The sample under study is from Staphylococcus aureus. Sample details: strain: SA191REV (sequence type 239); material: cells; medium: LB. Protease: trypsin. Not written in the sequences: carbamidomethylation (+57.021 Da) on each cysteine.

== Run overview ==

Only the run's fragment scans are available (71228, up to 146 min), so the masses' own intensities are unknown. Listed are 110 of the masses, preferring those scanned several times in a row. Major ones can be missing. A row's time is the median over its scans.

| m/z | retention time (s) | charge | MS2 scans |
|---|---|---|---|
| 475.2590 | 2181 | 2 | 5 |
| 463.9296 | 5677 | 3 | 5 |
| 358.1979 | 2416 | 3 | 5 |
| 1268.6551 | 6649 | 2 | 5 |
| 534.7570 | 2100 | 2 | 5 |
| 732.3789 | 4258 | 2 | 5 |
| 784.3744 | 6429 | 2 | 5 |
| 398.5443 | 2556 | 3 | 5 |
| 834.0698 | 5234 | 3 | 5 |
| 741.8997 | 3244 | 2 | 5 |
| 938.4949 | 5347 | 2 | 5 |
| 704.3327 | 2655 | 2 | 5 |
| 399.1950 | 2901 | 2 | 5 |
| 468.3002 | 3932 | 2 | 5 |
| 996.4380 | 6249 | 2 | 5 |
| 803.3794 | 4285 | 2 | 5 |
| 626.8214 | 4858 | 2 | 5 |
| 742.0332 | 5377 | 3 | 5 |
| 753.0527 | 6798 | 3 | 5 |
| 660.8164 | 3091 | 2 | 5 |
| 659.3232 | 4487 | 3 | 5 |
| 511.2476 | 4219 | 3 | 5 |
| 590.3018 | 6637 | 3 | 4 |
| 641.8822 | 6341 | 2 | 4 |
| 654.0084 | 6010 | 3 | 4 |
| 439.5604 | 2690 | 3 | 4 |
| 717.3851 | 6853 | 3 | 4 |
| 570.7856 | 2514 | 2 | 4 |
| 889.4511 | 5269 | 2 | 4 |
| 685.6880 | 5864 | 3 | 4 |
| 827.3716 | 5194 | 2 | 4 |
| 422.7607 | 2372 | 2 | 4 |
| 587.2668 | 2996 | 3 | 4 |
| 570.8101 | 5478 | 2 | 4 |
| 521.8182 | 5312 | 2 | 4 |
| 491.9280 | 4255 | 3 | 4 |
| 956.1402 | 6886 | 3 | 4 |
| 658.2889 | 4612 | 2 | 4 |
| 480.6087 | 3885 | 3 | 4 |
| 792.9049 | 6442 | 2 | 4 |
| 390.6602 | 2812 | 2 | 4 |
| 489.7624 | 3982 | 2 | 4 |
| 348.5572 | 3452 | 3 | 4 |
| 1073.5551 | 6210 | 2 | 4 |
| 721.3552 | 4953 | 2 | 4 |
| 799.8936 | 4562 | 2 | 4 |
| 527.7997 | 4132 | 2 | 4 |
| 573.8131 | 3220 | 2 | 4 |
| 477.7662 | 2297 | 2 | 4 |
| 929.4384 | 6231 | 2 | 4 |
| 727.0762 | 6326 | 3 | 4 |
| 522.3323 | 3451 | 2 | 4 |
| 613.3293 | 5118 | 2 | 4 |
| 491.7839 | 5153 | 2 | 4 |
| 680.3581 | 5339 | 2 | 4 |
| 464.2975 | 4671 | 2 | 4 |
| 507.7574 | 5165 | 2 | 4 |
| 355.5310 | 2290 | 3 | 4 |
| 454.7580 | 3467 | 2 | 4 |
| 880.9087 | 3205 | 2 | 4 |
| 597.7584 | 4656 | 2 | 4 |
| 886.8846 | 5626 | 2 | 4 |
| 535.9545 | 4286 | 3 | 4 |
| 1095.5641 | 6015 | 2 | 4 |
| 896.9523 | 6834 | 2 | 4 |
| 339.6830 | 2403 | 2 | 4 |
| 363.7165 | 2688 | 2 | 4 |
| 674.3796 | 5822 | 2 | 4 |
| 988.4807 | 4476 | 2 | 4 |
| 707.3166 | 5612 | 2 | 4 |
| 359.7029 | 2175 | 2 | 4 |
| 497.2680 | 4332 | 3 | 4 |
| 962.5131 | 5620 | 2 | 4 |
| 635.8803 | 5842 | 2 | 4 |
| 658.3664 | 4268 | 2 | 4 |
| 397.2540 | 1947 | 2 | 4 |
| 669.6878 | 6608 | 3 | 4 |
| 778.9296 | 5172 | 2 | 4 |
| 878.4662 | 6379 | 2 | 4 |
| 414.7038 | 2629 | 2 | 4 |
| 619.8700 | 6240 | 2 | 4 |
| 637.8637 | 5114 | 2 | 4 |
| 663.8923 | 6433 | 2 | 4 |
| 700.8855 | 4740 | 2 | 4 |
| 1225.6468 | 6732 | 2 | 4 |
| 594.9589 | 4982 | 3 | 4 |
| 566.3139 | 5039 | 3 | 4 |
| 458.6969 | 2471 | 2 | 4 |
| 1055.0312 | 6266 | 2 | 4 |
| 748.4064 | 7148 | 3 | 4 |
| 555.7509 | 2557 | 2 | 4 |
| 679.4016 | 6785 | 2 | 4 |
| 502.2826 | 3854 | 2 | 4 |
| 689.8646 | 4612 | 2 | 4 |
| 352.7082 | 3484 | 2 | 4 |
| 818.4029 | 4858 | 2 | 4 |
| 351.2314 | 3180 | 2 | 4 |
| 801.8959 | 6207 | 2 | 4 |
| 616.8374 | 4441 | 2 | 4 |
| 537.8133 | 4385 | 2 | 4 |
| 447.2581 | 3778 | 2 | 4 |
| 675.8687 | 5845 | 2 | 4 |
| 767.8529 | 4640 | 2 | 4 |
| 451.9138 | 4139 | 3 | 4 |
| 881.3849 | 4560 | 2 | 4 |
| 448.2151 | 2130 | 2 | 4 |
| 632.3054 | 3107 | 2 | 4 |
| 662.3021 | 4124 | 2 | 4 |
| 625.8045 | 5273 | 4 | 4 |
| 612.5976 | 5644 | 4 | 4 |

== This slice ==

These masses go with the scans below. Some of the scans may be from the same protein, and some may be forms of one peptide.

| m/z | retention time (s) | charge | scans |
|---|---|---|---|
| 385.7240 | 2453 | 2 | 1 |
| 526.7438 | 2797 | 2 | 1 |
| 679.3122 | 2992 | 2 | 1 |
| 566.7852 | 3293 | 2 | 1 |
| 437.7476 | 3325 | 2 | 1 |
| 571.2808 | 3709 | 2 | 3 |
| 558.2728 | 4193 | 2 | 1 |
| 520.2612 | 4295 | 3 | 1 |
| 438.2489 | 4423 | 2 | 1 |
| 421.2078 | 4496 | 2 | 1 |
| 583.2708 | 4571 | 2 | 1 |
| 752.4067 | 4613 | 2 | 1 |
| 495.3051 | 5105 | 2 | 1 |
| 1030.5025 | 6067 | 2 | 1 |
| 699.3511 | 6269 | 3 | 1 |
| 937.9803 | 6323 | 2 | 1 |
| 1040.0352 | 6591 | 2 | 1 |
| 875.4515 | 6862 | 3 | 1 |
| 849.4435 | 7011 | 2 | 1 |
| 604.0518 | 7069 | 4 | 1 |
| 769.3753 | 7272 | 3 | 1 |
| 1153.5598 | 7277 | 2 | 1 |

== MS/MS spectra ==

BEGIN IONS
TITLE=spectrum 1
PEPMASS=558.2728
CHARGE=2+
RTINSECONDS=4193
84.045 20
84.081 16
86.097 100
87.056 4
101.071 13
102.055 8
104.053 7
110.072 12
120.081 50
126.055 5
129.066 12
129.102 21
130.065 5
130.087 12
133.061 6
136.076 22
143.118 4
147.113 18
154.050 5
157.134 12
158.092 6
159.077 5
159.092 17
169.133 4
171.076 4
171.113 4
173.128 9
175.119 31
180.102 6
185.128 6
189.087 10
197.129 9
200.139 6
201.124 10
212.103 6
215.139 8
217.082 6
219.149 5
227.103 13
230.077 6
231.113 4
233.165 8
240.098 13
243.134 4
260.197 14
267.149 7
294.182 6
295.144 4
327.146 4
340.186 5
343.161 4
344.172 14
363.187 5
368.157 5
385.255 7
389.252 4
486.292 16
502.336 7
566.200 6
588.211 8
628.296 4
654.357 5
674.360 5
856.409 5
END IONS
Proposed peptides: {"[Gln->pyro-Glu]-QQQFDPELK": "very likely"}
Source protein: Probable endonuclease 4 (nfo, P63537)
Labelled peaks: 84.045 = a1; 84.081 = K-NH3 immonium; 86.097 = L/I immonium; 101.071 = Q immonium; 102.055 = E immonium; 120.081 = F immonium; 129.102 = y1-H2O; 130.087 = y1-NH3; 147.113 = y1; 212.103 = a2; 240.098 = b2; 260.197 = y2; 340.186 = int. PEL; 368.157 = b3; 486.292 = y4

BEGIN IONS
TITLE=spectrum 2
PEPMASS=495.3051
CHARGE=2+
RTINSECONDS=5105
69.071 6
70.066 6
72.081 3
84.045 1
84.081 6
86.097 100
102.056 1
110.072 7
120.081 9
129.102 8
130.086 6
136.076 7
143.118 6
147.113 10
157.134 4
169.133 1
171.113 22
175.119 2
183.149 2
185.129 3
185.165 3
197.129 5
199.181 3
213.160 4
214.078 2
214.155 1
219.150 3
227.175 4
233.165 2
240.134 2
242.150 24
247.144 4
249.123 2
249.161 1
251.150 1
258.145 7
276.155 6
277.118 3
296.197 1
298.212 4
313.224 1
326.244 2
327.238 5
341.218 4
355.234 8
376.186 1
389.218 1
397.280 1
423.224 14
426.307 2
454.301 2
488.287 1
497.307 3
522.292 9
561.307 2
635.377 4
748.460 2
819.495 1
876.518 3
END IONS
Proposed peptides: {"IGALIVFEK": "near certain"}
Source protein: Diadenylate cyclase (cdaA, A0A898CM21)
Labelled peaks: 72.081 = V immonium; 84.045 = E-H2O immonium; 84.081 = K-NH3 immonium; 86.097 = L/I immonium; 102.056 = E immonium; 120.081 = F immonium; 129.102 = y1-H2O; 130.086 = y1-NH3; 143.118 = a2; 147.113 = y1; 157.134 = int. AL-CO; 171.113 = b2; 185.129 = int. AL; 185.165 = int. IV-CO; 199.181 = int. LI-CO; 213.160 = int. IV; 214.155 = a3; 219.150 = int. VF-CO; 227.175 = int. LI; 242.150 = b3; 247.144 = int. VF; 249.123 = int. FE-CO; 258.145 = y2-H2O; 276.155 = y2; 277.118 = int. FE; 298.212 = int. ALI; 326.244 = int. LIV; 327.238 = a4; 355.234 = b4; 376.186 = int. VFE; 397.280 = int. ALIV; 423.224 = y3; 522.292 = y4; 635.377 = y5; 748.460 = y6; 819.495 = y7; 876.518 = y8

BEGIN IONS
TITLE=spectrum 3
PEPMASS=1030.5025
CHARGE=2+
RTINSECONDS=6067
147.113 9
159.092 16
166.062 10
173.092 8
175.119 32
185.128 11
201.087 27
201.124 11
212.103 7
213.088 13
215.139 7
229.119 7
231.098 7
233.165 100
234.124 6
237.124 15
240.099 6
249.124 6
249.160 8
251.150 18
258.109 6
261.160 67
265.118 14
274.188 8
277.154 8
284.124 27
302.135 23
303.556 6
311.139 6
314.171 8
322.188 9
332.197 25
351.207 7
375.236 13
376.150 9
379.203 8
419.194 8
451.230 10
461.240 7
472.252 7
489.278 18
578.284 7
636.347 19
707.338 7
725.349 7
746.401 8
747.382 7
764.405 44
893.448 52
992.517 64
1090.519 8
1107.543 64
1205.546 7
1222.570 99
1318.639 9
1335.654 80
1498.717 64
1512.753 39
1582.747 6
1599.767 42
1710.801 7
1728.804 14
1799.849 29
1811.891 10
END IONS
Proposed peptides: {"FIAETYLDDVEQFNTVR": "near certain"}
Source protein: Purine nucleoside phosphorylase DeoD-type (deoD, A0A641A9M5)
Labelled peaks: 173.092 = int. AE-CO; 175.119 = y1; 185.128 = int. IA; 201.087 = int. AE; 201.124 = int. TV; 213.088 = int. ET-H2O; 229.119 = int. LD; 231.098 = int. ET; 233.165 = a2; 237.124 = int. TY-CO; 240.099 = int. EQ-H2O; 249.160 = int. YL-CO; 258.109 = int. EQ; 261.160 = b2; 265.118 = int. TY; 274.188 = y2; 277.154 = int. YL; 284.124 = int. AET-H2O; 302.135 = int. AET; 314.171 = int. IAE; 332.197 = b3; 375.236 = y3; 461.240 = b4; 472.252 = y4-NH3; 489.278 = y4; 636.347 = y5; 707.338 = b6-H2O; 725.349 = b6; 746.401 = y6-H2O; 747.382 = y6-NH3; 764.405 = y6; 893.448 = y7; 992.517 = y8; 1090.519 = y9-NH3; 1107.543 = y9; 1205.546 = y10-NH3; 1222.570 = y10; 1318.639 = y11-NH3; 1335.654 = y11; 1498.717 = y12; 1582.747 = y13-NH3; 1599.767 = y13; 1710.801 = y14-H2O; 1728.804 = y14; 1799.849 = y15

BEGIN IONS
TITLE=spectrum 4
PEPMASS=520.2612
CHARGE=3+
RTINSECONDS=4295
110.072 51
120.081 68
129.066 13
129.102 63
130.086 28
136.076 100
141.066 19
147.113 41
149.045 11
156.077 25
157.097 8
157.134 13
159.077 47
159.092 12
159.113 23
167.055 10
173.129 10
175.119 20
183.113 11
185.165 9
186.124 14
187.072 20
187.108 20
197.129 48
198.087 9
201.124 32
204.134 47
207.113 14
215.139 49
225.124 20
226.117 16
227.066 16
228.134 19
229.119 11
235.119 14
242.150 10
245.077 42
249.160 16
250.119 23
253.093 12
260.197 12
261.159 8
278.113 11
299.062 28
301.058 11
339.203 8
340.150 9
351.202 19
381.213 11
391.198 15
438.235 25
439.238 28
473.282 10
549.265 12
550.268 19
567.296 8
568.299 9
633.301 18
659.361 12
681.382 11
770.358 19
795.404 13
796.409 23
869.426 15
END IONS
Proposed peptides: {"DALNYIVHHDSFK": "very likely"}
Source protein: Probable endonuclease 4 (nfo, P63537)
Labelled peaks: 110.072 = H immonium; 120.081 = F immonium; 129.102 = y1-H2O; 130.086 = y1-NH3; 136.076 = Y immonium; 147.113 = y1; 159.077 = a2; 187.072 = b2; 381.213 = y3; 391.198 = int. LNY; 633.301 = y5; 770.358 = y6; 869.426 = y7

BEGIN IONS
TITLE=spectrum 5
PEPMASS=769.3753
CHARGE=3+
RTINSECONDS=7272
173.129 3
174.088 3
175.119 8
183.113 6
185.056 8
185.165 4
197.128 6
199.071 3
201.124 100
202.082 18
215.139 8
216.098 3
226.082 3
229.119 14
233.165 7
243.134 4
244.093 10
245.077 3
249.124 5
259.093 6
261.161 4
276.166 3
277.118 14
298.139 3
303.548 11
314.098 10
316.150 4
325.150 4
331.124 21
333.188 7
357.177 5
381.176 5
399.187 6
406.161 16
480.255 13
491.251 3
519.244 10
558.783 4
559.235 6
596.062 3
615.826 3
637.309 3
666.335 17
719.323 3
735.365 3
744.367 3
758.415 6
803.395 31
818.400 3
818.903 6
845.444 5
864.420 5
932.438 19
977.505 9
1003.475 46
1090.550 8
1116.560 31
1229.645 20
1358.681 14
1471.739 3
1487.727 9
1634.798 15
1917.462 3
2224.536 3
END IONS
Proposed peptides: {"DISNEIFEELLAEHWFGTR": "near certain"}
Source protein: Diadenylate cyclase (cdaA, A0A898CM21)
Labelled peaks: 174.088 = int. SN-CO; 175.119 = y1; 201.124 = a2; 202.082 = int. SN; 215.139 = int. EI-CO; 216.098 = int. NE-CO; 226.082 = int. NE-H2O; 229.119 = b2; 233.165 = int. IF-CO; 243.134 = int. EI; 244.093 = int. NE; 249.124 = int. FE-CO; 259.093 = int. EE; 261.161 = int. IF; 276.166 = y2; 277.118 = int. FE; 298.139 = b3-H2O; 316.150 = b3; 331.124 = int. SNE; 333.188 = y3; 357.177 = int. NEI; 406.161 = int. FEE; 480.255 = y4; 519.244 = int. EIFE; 558.783 = y9 2+; 559.235 = b5; 666.335 = y5; 735.365 = y12-H2O 2+; 744.367 = y12 2+; 803.395 = y6; 932.438 = y7; 1003.475 = y8; 1116.560 = y9; 1229.645 = y10; 1358.681 = y11; 1487.727 = y12; 1634.798 = y13

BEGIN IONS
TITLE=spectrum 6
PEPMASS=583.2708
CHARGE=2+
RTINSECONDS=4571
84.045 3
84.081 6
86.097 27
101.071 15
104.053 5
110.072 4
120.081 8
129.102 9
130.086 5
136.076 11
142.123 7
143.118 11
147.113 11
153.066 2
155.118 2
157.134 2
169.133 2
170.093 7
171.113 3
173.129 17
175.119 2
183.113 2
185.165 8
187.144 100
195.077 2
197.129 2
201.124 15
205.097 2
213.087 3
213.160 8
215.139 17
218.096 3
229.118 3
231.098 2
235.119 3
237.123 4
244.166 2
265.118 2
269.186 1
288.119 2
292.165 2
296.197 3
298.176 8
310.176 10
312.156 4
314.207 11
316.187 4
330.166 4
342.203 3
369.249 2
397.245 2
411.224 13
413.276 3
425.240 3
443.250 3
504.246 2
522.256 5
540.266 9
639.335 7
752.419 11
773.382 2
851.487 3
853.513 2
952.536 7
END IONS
Proposed peptides: {"NMFGFTGTYK": "very likely"}
Source protein: Purine nucleoside phosphorylase DeoD-type (deoD, A0A641A9M5)
Labelled peaks: 84.081 = K-NH3 immonium; 104.053 = M immonium; 120.081 = F immonium; 129.102 = y1-H2O; 130.086 = y1-NH3; 136.076 = Y immonium; 147.113 = y1; 218.096 = a2; 292.165 = y2-H2O; 310.176 = y2; 411.224 = y3; 773.382 = y7
Probably mixed in: TITVLVETYK, 2+, precursor 583.84. Ions: 215.139 = b2; 316.187 = b3; 540.266 = y4; 639.335 = y5; 752.419 = y6; 851.487 = y7; 952.536 = y8

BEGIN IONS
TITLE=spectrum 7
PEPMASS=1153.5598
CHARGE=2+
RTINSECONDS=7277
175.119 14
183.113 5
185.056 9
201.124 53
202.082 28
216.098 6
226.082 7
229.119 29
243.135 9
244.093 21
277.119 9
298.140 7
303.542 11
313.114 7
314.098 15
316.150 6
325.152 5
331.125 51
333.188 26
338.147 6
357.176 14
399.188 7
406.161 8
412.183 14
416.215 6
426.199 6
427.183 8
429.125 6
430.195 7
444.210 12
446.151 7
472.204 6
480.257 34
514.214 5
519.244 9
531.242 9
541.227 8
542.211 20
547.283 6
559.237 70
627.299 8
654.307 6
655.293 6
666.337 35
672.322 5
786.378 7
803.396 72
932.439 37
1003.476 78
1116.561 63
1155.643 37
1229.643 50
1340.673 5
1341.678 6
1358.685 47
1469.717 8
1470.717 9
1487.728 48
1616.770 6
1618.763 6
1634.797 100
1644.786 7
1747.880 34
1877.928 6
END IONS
The same neutral mass as scan 5, at another charge and at about the same time. Shared peaks include that scan's y6, y7, y8, y9, y10, y11, y12 and y13.
Proposed peptides: {"DISNEIFEELLAEHWFGTR": "near certain"}
Source protein: Diadenylate cyclase (cdaA, A0A898CM21)
Labelled peaks: 175.119 = y1; 201.124 = a2; 202.082 = int. SN; 216.098 = int. NE-CO; 226.082 = int. NE-H2O; 229.119 = b2; 243.135 = int. EI; 244.093 = int. NE; 277.119 = int. FE; 298.140 = b3-H2O; 313.114 = int. SNE-H2O; 316.150 = b3; 331.125 = int. SNE; 333.188 = y3; 338.147 = int. AEH; 357.176 = int. NEI; 406.161 = int. FEE; 412.183 = b4-H2O; 430.195 = b4; 444.210 = int. ISNE; 480.257 = y4; 519.244 = int. EIFE; 531.242 = a5; 541.227 = b5-H2O; 542.211 = b5-NH3; 559.237 = b5; 654.307 = b6-H2O; 655.293 = b6-NH3; 666.337 = y5; 672.322 = b6; 803.396 = y6; 932.439 = y7; 1003.476 = y8; 1116.561 = y9; 1229.643 = y10; 1340.673 = y11-H2O; 1341.678 = y11-H2O 13C; 1358.685 = y11; 1469.717 = y12-H2O; 1470.717 = y12-H2O 13C; 1487.728 = y12; 1634.797 = y13; 1747.880 = y14

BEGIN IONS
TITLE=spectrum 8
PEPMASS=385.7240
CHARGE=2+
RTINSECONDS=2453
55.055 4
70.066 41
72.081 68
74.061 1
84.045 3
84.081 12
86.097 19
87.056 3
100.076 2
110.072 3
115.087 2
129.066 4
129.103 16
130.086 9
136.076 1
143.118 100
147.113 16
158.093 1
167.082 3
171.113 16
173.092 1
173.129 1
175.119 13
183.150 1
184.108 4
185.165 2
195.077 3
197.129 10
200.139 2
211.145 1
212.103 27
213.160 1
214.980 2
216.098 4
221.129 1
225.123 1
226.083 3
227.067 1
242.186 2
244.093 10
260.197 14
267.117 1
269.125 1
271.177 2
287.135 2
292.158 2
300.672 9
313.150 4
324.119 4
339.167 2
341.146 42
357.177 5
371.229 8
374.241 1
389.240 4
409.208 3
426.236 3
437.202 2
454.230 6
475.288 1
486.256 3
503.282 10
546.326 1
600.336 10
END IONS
Proposed peptides: {"AVPNELK": "very likely"}
Source protein: Glycine cleavage system H protein (gcvH, P64213)
Labelled peaks: 70.066 = P immonium; 72.081 = V immonium; 84.045 = E-H2O immonium; 84.081 = K-NH3 immonium; 86.097 = L/I immonium; 87.056 = N immonium; 129.103 = y1-H2O; 130.086 = y1-NH3; 143.118 = a2; 147.113 = y1; 171.113 = b2; 184.108 = int. PN-CO; 197.129 = int. VP; 212.103 = int. PN; 216.098 = int. NE-CO; 226.083 = int. NE-H2O; 242.186 = y2-H2O; 244.093 = int. NE; 260.197 = y2; 292.158 = y5-NH3 2+; 300.672 = y5 2+; 339.167 = int. NEL-H2O; 341.146 = int. PNE; 357.177 = int. NEL; 371.229 = y3-H2O; 389.240 = y3; 454.230 = int. PNEL; 486.256 = y4-NH3; 503.282 = y4; 600.336 = y5

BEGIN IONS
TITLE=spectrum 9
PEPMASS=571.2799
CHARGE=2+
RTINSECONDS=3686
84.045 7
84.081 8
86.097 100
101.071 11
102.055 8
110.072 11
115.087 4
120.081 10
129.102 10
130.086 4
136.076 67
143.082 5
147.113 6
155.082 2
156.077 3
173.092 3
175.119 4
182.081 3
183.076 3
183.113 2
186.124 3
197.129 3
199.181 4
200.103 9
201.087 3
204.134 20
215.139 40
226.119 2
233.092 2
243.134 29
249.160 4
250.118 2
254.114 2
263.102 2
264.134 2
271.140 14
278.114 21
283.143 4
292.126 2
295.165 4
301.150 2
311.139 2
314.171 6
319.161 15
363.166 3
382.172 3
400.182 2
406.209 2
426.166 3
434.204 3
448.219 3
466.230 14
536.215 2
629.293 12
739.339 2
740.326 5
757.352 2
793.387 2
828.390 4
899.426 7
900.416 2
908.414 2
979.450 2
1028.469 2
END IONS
Proposed peptides: {"IEAAQYFDGK": "near certain"}
Source protein: Oxidoreductase ylbE (A0A224B1B6)
Labelled peaks: 84.045 = E-H2O immonium; 84.081 = K-NH3 immonium; 86.097 = L/I immonium; 101.071 = Q immonium; 102.055 = E immonium; 115.087 = int. AA-CO; 120.081 = F immonium; 129.102 = y1-H2O; 130.086 = y1-NH3; 136.076 = Y immonium; 143.082 = int. AA; 147.113 = y1; 173.092 = int. EA-CO; 183.076 = int. EA-H2O; 186.124 = y2-H2O; 200.103 = int. AQ; 201.087 = int. EA; 204.134 = y2; 215.139 = a2; 243.134 = b2; 263.102 = int. FD; 271.140 = int. AAQ; 283.143 = int. YF-CO; 301.150 = y3-H2O; 311.139 = int. YF; 314.171 = b3; 319.161 = y3; 363.166 = int. AQY; 400.182 = int. EAAQ; 426.166 = int. YFD; 434.204 = int. AAQY; 448.219 = y4-H2O; 466.230 = y4; 629.293 = y5; 739.339 = y6-H2O; 740.326 = y6-NH3; 757.352 = y6; 828.390 = y7; 899.426 = y8; 1028.469 = y9

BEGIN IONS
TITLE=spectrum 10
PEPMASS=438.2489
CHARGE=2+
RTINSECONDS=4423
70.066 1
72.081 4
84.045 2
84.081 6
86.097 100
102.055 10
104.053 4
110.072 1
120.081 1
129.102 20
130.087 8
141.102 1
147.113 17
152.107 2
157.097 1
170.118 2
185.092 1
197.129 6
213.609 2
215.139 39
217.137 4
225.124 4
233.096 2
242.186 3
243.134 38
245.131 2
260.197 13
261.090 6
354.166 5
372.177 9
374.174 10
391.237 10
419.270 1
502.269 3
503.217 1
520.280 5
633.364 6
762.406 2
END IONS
Proposed peptides: {"LEIEMLK": "near certain"}
Source protein: Probable endonuclease 4 (nfo, P63537)
Labelled peaks: 84.045 = E-H2O immonium; 84.081 = K-NH3 immonium; 86.097 = L/I immonium; 102.055 = E immonium; 104.053 = M immonium; 129.102 = y1-H2O; 130.087 = y1-NH3; 147.113 = y1; 215.139 = a2; 217.137 = int. ML-CO; 225.124 = b2-H2O; 233.096 = int. EM-CO; 242.186 = y2-H2O; 243.134 = b2; 245.131 = int. ML; 260.197 = y2; 261.090 = int. EM; 354.166 = int. EIE-H2O; 372.177 = int. EIE; 374.174 = int. IEM; 391.237 = y3; 502.269 = y4-H2O; 503.217 = int. EIEM; 520.280 = y4; 633.364 = y5; 762.406 = y6

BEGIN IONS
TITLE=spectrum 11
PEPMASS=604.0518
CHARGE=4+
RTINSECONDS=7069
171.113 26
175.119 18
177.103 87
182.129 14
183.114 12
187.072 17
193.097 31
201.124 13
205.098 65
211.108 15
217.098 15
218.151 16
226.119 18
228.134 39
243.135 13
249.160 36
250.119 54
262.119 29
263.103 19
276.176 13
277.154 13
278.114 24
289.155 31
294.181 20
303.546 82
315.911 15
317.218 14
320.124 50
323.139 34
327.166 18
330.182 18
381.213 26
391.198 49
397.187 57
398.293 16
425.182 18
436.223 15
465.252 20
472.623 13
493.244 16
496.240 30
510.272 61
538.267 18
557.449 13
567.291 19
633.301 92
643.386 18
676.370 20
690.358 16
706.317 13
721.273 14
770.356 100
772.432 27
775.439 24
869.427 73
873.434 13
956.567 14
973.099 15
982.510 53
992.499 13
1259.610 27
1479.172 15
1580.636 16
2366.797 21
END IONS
Against scan 4, this peptide measures about 854.42 Da heavier. Recurring here: that scan's y3, y5, y6 and y7.
Proposed peptides: {"IGFGYIGFDALNYIVHHDSFK": "near certain"}
Source protein: Probable endonuclease 4 (nfo, P63537)
Labelled peaks: 171.113 = b2; 262.119 = int. GFG; 277.154 = y2-NH3; 294.181 = y2; 320.124 = int. GFD; 381.213 = y3; 391.198 = int. LNY; 425.182 = int. GFGY; 496.240 = y4; 510.272 = a5; 538.267 = b5; 633.301 = y5; 690.358 = b7-H2O; 770.356 = y6; 869.427 = y7; 982.510 = y8; 1259.610 = y10

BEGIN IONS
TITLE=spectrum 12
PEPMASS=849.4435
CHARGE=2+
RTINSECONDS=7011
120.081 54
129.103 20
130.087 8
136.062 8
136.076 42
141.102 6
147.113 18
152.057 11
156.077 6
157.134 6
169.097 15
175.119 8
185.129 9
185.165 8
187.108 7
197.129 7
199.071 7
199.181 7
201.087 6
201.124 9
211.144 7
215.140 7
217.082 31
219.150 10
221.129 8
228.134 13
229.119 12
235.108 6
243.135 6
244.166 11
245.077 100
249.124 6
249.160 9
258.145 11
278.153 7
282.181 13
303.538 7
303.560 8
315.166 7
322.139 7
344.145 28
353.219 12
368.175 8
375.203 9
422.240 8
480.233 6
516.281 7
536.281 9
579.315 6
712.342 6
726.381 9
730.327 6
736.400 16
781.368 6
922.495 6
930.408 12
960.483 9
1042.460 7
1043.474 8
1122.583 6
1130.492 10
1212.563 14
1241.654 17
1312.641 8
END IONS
Proposed peptides: {"DEVLPALAYFTFSPK": "near certain"}
Source protein: Lipoprotein (G0X55_02795, A0A6G4QJU3)
Labelled peaks: 120.081 = F immonium; 129.103 = y1-H2O; 130.087 = y1-NH3; 136.076 = Y immonium; 141.102 = int. PA-CO; 147.113 = y1; 157.134 = int. AL-CO; 169.097 = int. PA; 185.129 = int. AL; 201.124 = int. EV-CO; 211.144 = int. LP; 217.082 = a2; 221.129 = int. FT-CO; 229.119 = int. EV; 235.108 = int. AY; 244.166 = y2; 245.077 = b2; 249.124 = int. FT; 282.181 = int. LPA; 344.145 = b3; 353.219 = int. PALA; 516.281 = int. PALAY; 579.315 = y5; 726.381 = y6; 960.483 = y8; 1241.654 = y11
Probably mixed in: FVEAQHSENLGVIAESVSLNFQK, 3+, precursor 849.43. Ions: 422.240 = y3; 536.281 = y4; 712.342 = b6; 736.400 = y6; 922.495 = y8; 1042.460 = b9; 1122.583 = y10; 1212.563 = b11

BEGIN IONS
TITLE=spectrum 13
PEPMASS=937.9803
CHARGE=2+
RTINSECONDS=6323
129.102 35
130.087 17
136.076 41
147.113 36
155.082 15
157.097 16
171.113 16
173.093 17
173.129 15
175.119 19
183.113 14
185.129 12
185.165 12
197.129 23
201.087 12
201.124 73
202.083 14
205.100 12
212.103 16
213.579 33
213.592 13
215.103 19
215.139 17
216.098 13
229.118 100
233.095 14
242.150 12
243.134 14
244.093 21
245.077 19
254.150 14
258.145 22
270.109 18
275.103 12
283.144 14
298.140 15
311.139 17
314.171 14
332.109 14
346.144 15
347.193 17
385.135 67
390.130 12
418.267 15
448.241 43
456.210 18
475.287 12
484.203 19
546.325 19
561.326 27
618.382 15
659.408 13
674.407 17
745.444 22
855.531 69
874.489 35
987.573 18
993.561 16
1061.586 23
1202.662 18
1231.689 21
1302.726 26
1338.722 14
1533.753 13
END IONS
Proposed peptides: {"VEISDESQLEALLTAEK": "toss-up", "VEISDESQIEALLTAEK": "toss-up"}
Mass alone cannot separate the I and L versions.
Source protein: Glycine cleavage system H protein (gcvH, P64213)
Labelled peaks for the leading candidate: 129.102 = y1-H2O; 130.087 = y1-NH3; 147.113 = y1; 201.124 = a2; 229.118 = b2; 258.145 = y2-H2O; 314.171 = int. LEA; 332.109 = int. SDE; 347.193 = y3; 448.241 = y4; 561.326 = y5; 674.407 = y6; 745.444 = y7; 874.489 = y8; 987.573 = y9; 1202.662 = y11; 1533.753 = y14

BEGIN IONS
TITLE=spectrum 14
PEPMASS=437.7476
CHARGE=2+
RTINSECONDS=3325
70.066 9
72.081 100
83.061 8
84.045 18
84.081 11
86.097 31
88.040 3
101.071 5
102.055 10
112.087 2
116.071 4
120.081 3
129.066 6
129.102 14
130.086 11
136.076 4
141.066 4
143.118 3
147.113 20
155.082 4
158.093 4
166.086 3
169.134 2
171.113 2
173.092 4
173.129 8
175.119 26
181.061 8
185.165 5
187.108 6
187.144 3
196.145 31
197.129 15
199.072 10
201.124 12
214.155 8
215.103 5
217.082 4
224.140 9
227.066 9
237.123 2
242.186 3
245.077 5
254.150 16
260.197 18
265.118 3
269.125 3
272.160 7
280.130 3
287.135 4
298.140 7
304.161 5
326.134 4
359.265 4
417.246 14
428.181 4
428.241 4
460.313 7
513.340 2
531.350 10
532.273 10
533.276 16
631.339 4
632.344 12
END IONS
Proposed peptides: {"EDVATVLK": "toss-up", "EDVATVIK": "toss-up"}
Mass alone cannot separate the I and L versions.
Source protein: Oxidoreductase ylbE (A0A224B1B6)
Labelled peaks for the leading candidate: 72.081 = V immonium; 84.045 = E-H2O immonium; 84.081 = K-NH3 immonium; 86.097 = L/I immonium; 88.040 = D immonium; 102.055 = a1; 129.102 = y1-H2O; 130.086 = y1-NH3; 147.113 = y1; 217.082 = a2; 227.066 = b2-H2O; 242.186 = y2-H2O; 245.077 = b2; 254.150 = int. VAT-H2O; 260.197 = y2; 272.160 = int. VAT; 326.134 = b3-H2O; 359.265 = y3; 460.313 = y4; 513.340 = y5-H2O; 531.350 = y5

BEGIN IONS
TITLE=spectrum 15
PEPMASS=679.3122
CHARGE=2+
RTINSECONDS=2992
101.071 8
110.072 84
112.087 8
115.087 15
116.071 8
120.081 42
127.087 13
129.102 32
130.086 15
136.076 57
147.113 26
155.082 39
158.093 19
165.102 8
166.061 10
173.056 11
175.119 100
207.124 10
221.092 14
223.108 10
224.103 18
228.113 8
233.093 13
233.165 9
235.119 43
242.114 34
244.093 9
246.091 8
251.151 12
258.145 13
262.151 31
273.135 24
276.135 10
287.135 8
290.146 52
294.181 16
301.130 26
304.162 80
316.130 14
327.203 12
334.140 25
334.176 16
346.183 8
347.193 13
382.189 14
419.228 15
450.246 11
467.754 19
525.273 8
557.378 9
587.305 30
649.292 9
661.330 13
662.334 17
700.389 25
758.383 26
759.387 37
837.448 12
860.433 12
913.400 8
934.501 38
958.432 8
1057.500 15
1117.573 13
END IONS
Proposed peptides: {"HYVMVSTYDSR": "very likely"}
Source protein: Oxidoreductase ylbE (A0A224B1B6)
Labelled peaks: 110.072 = H immonium; 112.087 = R-NH3 immonium; 136.076 = Y immonium; 158.093 = y1-NH3; 175.119 = y1; 262.151 = y2; 273.135 = a2; 301.130 = b2; 382.189 = b3-H2O; 958.432 = y8; 1057.500 = y9

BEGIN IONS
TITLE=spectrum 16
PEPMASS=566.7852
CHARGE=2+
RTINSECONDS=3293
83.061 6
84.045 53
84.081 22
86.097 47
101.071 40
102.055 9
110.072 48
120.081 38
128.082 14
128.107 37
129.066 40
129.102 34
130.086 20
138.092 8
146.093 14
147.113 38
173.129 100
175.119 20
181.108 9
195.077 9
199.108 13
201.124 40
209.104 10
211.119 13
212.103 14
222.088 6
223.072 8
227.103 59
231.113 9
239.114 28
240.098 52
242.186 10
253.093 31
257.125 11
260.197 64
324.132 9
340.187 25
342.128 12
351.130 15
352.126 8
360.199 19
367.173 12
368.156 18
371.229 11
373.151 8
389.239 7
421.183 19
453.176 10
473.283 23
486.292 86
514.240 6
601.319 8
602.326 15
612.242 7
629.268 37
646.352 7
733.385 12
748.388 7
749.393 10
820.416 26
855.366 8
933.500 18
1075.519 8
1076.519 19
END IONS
Compared with scan 1, this peptide measures about 17.02 Da heavier. The peaks in common include that scan's y1, y2 and y4. Moved by the same mass: scan 1's b2 to 257.125.
Proposed peptides: {"QQQFDPELK": "near certain"}
Source protein: Probable endonuclease 4 (nfo, P63537)
Labelled peaks: 84.045 = E-H2O immonium; 84.081 = K-NH3 immonium; 86.097 = L/I immonium; 101.071 = a1; 102.055 = E immonium; 120.081 = F immonium; 129.102 = y1-H2O; 130.086 = y1-NH3; 147.113 = y1; 239.114 = b2-H2O; 240.098 = b2-NH3; 242.186 = y2-H2O; 257.125 = b2; 260.197 = y2; 340.187 = int. PEL; 342.128 = int. DPE; 367.173 = b3-H2O; 368.156 = b3-NH3; 371.229 = y3-H2O; 389.239 = y3; 486.292 = y4; 514.240 = b4-H2O; 601.319 = y5; 629.268 = b5-H2O; 748.388 = y6; 855.366 = b7-H2O
Probably mixed in: TVISSGLETAR, 2+, precursor 567.31. Ions: 175.119 = y1; 201.124 = b2; 646.352 = y6; 733.385 = y7; 820.416 = y8; 933.500 = y9

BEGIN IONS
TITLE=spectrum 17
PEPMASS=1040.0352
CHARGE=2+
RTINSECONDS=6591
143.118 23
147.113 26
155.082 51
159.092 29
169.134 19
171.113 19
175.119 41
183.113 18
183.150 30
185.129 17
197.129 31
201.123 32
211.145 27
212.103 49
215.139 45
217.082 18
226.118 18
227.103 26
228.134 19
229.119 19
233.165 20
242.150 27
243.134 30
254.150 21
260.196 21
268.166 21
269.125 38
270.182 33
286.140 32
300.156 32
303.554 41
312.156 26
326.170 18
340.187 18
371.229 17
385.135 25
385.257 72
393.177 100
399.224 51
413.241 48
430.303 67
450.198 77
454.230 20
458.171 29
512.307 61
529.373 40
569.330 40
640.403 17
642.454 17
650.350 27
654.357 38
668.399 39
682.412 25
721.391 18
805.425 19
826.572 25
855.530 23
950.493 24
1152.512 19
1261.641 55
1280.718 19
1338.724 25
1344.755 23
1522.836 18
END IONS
Proposed peptides: {"PMNDVEIAETVLLPGDPLR": "toss-up"}
Source protein: Purine nucleoside phosphorylase DeoD-type (deoD, A0A641A9M5), if the peptide is right
Labelled peaks: 175.119 = y1; 385.257 = y3; 458.171 = b4; 654.357 = y6; 1280.718 = y12; 1522.836 = y14

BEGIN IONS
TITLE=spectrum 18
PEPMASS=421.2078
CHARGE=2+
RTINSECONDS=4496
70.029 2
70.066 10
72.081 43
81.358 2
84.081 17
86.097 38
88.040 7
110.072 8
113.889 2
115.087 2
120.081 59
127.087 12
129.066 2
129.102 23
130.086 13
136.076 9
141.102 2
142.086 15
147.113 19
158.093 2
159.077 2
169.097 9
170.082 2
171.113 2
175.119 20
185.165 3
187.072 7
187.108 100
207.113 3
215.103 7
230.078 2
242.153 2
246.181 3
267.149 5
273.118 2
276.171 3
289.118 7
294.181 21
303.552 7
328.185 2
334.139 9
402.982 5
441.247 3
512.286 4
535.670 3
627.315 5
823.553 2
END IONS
Proposed peptides: {"DVDAFFK": "near certain"}
Source protein: Lipoprotein (G0X55_02795, A0A6G4QJU3)
Labelled peaks: 72.081 = V immonium; 84.081 = K-NH3 immonium; 88.040 = a1; 120.081 = F immonium; 129.102 = y1-H2O; 130.086 = y1-NH3; 147.113 = y1; 159.077 = int. DA-CO; 187.072 = int. DA; 187.108 = a2; 215.103 = b2; 276.171 = y2-H2O; 294.181 = y2; 334.139 = int. DAF; 441.247 = y3; 512.286 = y4; 627.315 = y5

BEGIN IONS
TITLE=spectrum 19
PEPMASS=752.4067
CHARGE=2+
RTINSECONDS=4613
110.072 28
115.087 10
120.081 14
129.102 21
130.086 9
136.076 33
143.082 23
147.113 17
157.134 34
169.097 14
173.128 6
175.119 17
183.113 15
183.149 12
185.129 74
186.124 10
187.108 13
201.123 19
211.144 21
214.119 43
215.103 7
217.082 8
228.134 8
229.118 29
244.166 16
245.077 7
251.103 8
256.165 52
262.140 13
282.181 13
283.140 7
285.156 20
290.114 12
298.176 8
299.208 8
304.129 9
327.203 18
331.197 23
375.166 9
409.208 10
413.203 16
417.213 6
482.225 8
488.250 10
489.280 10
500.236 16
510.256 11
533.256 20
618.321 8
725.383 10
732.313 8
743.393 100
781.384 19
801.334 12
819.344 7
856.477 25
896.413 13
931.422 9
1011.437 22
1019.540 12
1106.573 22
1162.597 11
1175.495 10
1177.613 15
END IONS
Proposed peptides: {"IAAAASYLPLSDSPK": "near certain"}
Source protein: Diadenylate cyclase (cdaA, A0A898CM21)
Labelled peaks: 115.087 = int. AA-CO; 129.102 = y1-H2O; 130.086 = y1-NH3; 136.076 = Y immonium; 143.082 = int. AA; 147.113 = y1; 157.134 = a2; 173.128 = int. LS-CO; 183.113 = int. LS-H2O; 183.149 = int. LP-CO; 185.129 = b2; 201.123 = int. LS; 211.144 = int. LP; 214.119 = int. AAA; 244.166 = y2; 251.103 = int. SY; 256.165 = b3; 285.156 = int. AAAA; 298.176 = int. PLS; 299.208 = a4; 327.203 = b4; 331.197 = y3; 413.203 = int. PLSD; 500.236 = int. PLSDS; 533.256 = y5; 725.383 = y7-H2O; 743.393 = y7; 856.477 = y8; 1019.540 = y9; 1106.573 = y10; 1177.613 = y11

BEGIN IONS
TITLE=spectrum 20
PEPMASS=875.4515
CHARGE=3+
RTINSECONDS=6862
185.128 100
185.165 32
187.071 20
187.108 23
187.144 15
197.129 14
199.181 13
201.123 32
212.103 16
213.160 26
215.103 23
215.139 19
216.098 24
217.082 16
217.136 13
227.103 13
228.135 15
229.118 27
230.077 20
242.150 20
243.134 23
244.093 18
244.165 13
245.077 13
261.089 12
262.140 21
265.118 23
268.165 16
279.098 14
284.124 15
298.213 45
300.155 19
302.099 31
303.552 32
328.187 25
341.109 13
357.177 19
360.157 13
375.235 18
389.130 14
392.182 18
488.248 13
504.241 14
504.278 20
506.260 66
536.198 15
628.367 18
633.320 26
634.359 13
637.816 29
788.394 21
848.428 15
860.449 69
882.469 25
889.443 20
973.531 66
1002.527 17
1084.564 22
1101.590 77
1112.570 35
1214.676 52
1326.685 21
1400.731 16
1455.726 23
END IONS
Proposed peptides: {"AILVDVENDSIETLTETFKPFDK": "very likely"}
Source protein: Oxidoreductase ylbE (A0A224B1B6)
Labelled peaks: 185.128 = b2; 262.140 = y2; 298.213 = b3; 328.187 = int. LVD; 360.157 = int. PFD; 392.182 = y3-NH3; 488.248 = y4-H2O; 506.260 = y4; 634.359 = y5; 882.469 = y7; 1112.570 = y9; 1326.685 = y11; 1455.726 = y12
Probably mixed in: FSDGEIQINIEESIR, 2+, precursor 875.44. Ions: 375.235 = y3; 504.278 = y4; 536.198 = b5; 633.320 = y5; 860.449 = y7; 973.531 = y8; 1101.590 = y9; 1214.676 = y10; 1400.731 = y12

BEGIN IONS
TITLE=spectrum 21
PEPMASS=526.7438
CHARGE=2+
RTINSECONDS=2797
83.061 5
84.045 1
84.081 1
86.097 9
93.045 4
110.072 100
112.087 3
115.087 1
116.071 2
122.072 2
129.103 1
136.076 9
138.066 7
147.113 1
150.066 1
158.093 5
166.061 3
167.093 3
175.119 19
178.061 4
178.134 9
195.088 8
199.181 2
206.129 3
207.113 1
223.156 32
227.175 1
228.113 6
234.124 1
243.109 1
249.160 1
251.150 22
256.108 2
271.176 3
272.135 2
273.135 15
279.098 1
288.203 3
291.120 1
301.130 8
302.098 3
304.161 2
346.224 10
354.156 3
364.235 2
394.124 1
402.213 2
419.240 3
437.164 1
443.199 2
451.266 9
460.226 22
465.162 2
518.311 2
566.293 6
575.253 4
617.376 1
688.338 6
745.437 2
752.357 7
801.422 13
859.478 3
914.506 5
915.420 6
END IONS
Proposed peptides: {"HYADDYLR": "near certain"}
Source protein: Oxidoreductase ylbE (A0A224B1B6)
Labelled peaks: 86.097 = L/I immonium; 110.072 = H immonium; 112.087 = R-NH3 immonium; 136.076 = Y immonium; 158.093 = y1-NH3; 175.119 = y1; 271.176 = y2-NH3; 273.135 = a2; 279.098 = int. DY; 288.203 = y2; 301.130 = b2; 302.098 = int. ADD; 354.156 = b3-H2O; 394.124 = int. DDY; 451.266 = y3; 465.162 = int. YADD; 566.293 = y4; 752.357 = y6; 915.420 = y7
Probably mixed in: GHNQVVPFR, 2+, precursor 527.28. Ions: 195.088 = b2; 419.240 = y3; 518.311 = y4; 617.376 = y5; 745.437 = y6; 859.478 = y7

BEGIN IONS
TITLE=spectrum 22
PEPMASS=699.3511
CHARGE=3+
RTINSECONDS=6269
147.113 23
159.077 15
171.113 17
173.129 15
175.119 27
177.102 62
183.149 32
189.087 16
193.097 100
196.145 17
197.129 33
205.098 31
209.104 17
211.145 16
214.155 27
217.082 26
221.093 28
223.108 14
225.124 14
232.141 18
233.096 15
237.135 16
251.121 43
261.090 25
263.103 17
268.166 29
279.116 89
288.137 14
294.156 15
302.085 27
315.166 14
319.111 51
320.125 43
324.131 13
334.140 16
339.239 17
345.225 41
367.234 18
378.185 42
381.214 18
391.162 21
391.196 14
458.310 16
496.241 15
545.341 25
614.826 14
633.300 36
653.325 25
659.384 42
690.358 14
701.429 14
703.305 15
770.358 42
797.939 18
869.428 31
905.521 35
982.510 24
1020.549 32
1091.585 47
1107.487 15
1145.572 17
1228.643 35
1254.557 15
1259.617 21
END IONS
Relative to scan 11, the neutral mass is about 317.15 Da lighter. Recurring here: scan 11's y3, y4, y5, y6, y7, y8 and y10.
Proposed peptides: {"GYIGFDALNYIVHHDSFK": "very likely"}
Source protein: Probable endonuclease 4 (nfo, P63537)
Labelled peaks: 147.113 = y1; 193.097 = a2; 221.093 = b2; 320.125 = int. GFD; 334.140 = int. FDA; 381.214 = y3; 391.162 = int. GFDA; 391.196 = b4; 496.241 = y4; 633.300 = y5; 770.358 = y6; 869.428 = y7; 982.510 = y8; 1145.572 = y9; 1259.617 = y10

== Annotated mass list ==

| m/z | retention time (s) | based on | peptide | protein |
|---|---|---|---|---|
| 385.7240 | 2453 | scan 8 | AVPNELK | gcvH |
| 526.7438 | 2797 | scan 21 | HYADDYLR | Oxidoreductase ylbE (A0A224B1B6) |
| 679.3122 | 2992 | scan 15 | HYVMVSTYDSR | Oxidoreductase ylbE (A0A224B1B6) |
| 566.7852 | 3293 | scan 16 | QQQFDPELK | nfo |
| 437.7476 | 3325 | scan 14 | EDVATVLK (I or L uncertain) | Oxidoreductase ylbE (A0A224B1B6) |
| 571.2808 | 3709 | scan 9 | IEAAQYFDGK | Oxidoreductase ylbE (A0A224B1B6) |
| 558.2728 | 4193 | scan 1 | [Gln->pyro-Glu]-QQQFDPELK | nfo |
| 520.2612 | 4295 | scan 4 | DALNYIVHHDSFK | nfo |
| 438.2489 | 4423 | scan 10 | LEIEMLK | nfo |
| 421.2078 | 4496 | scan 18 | DVDAFFK | Lipoprotein (A0A6G4QJU3) |
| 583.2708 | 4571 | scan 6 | NMFGFTGTYK | deoD |
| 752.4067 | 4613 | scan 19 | IAAAASYLPLSDSPK | cdaA |
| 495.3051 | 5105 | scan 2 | IGALIVFEK | cdaA |
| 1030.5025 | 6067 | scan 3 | FIAETYLDDVEQFNTVR | deoD |
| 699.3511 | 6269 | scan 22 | GYIGFDALNYIVHHDSFK | nfo |
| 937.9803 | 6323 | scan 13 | VEISDESQLEALLTAEK (I or L uncertain) | gcvH |
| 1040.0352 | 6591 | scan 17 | PMNDVEIAETVLLPGDPLR (uncertain) | deoD, if the peptide is right |
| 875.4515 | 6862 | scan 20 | AILVDVENDSIETLTETFKPFDK | Oxidoreductase ylbE (A0A224B1B6) |
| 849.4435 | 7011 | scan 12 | DEVLPALAYFTFSPK | Lipoprotein (A0A6G4QJU3) |
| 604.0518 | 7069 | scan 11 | IGFGYIGFDALNYIVHHDSFK | nfo |
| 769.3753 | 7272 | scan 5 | DISNEIFEELLAEHWFGTR | cdaA |
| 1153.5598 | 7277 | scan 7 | DISNEIFEELLAEHWFGTR | cdaA |

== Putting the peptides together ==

- Scans 1, 4, 10, 11, 16 and 22: 5 peptides of Probable endonuclease 4 (nfo, P63537). These scans cover residues 231-251 and 275-290 of its 296 residues.
- Scans 2, 5, 7 and 19: 3 peptides of Diadenylate cyclase (cdaA, A0A898CM21). These scans cover residues 133-141, 186-200 and 244-262 of its 269 residues.
- Scans 3 and 6: 2 peptides of Purine nucleoside phosphorylase DeoD-type (deoD, A0A641A9M5). These scans cover residues 30-56 of its 235 residues. Scan 17 may belong here too.
- Scans 8 and 13: 2 peptides of Glycine cleavage system H protein (gcvH, P64213). These scans cover residues 2-8 and 103-119 of its 126 residues.
- Scans 9, 14, 15, 20 and 21: 5 peptides of Oxidoreductase ylbE (A0A224B1B6). These scans cover residues 47-69, 107-117, 135-142, 165-174 and 180-187 of its 221 residues.
- Scans 12 and 18: 2 peptides of Lipoprotein (G0X55_02795, A0A6G4QJU3). These scans cover residues 120-126 and 248-262 of its 317 residues.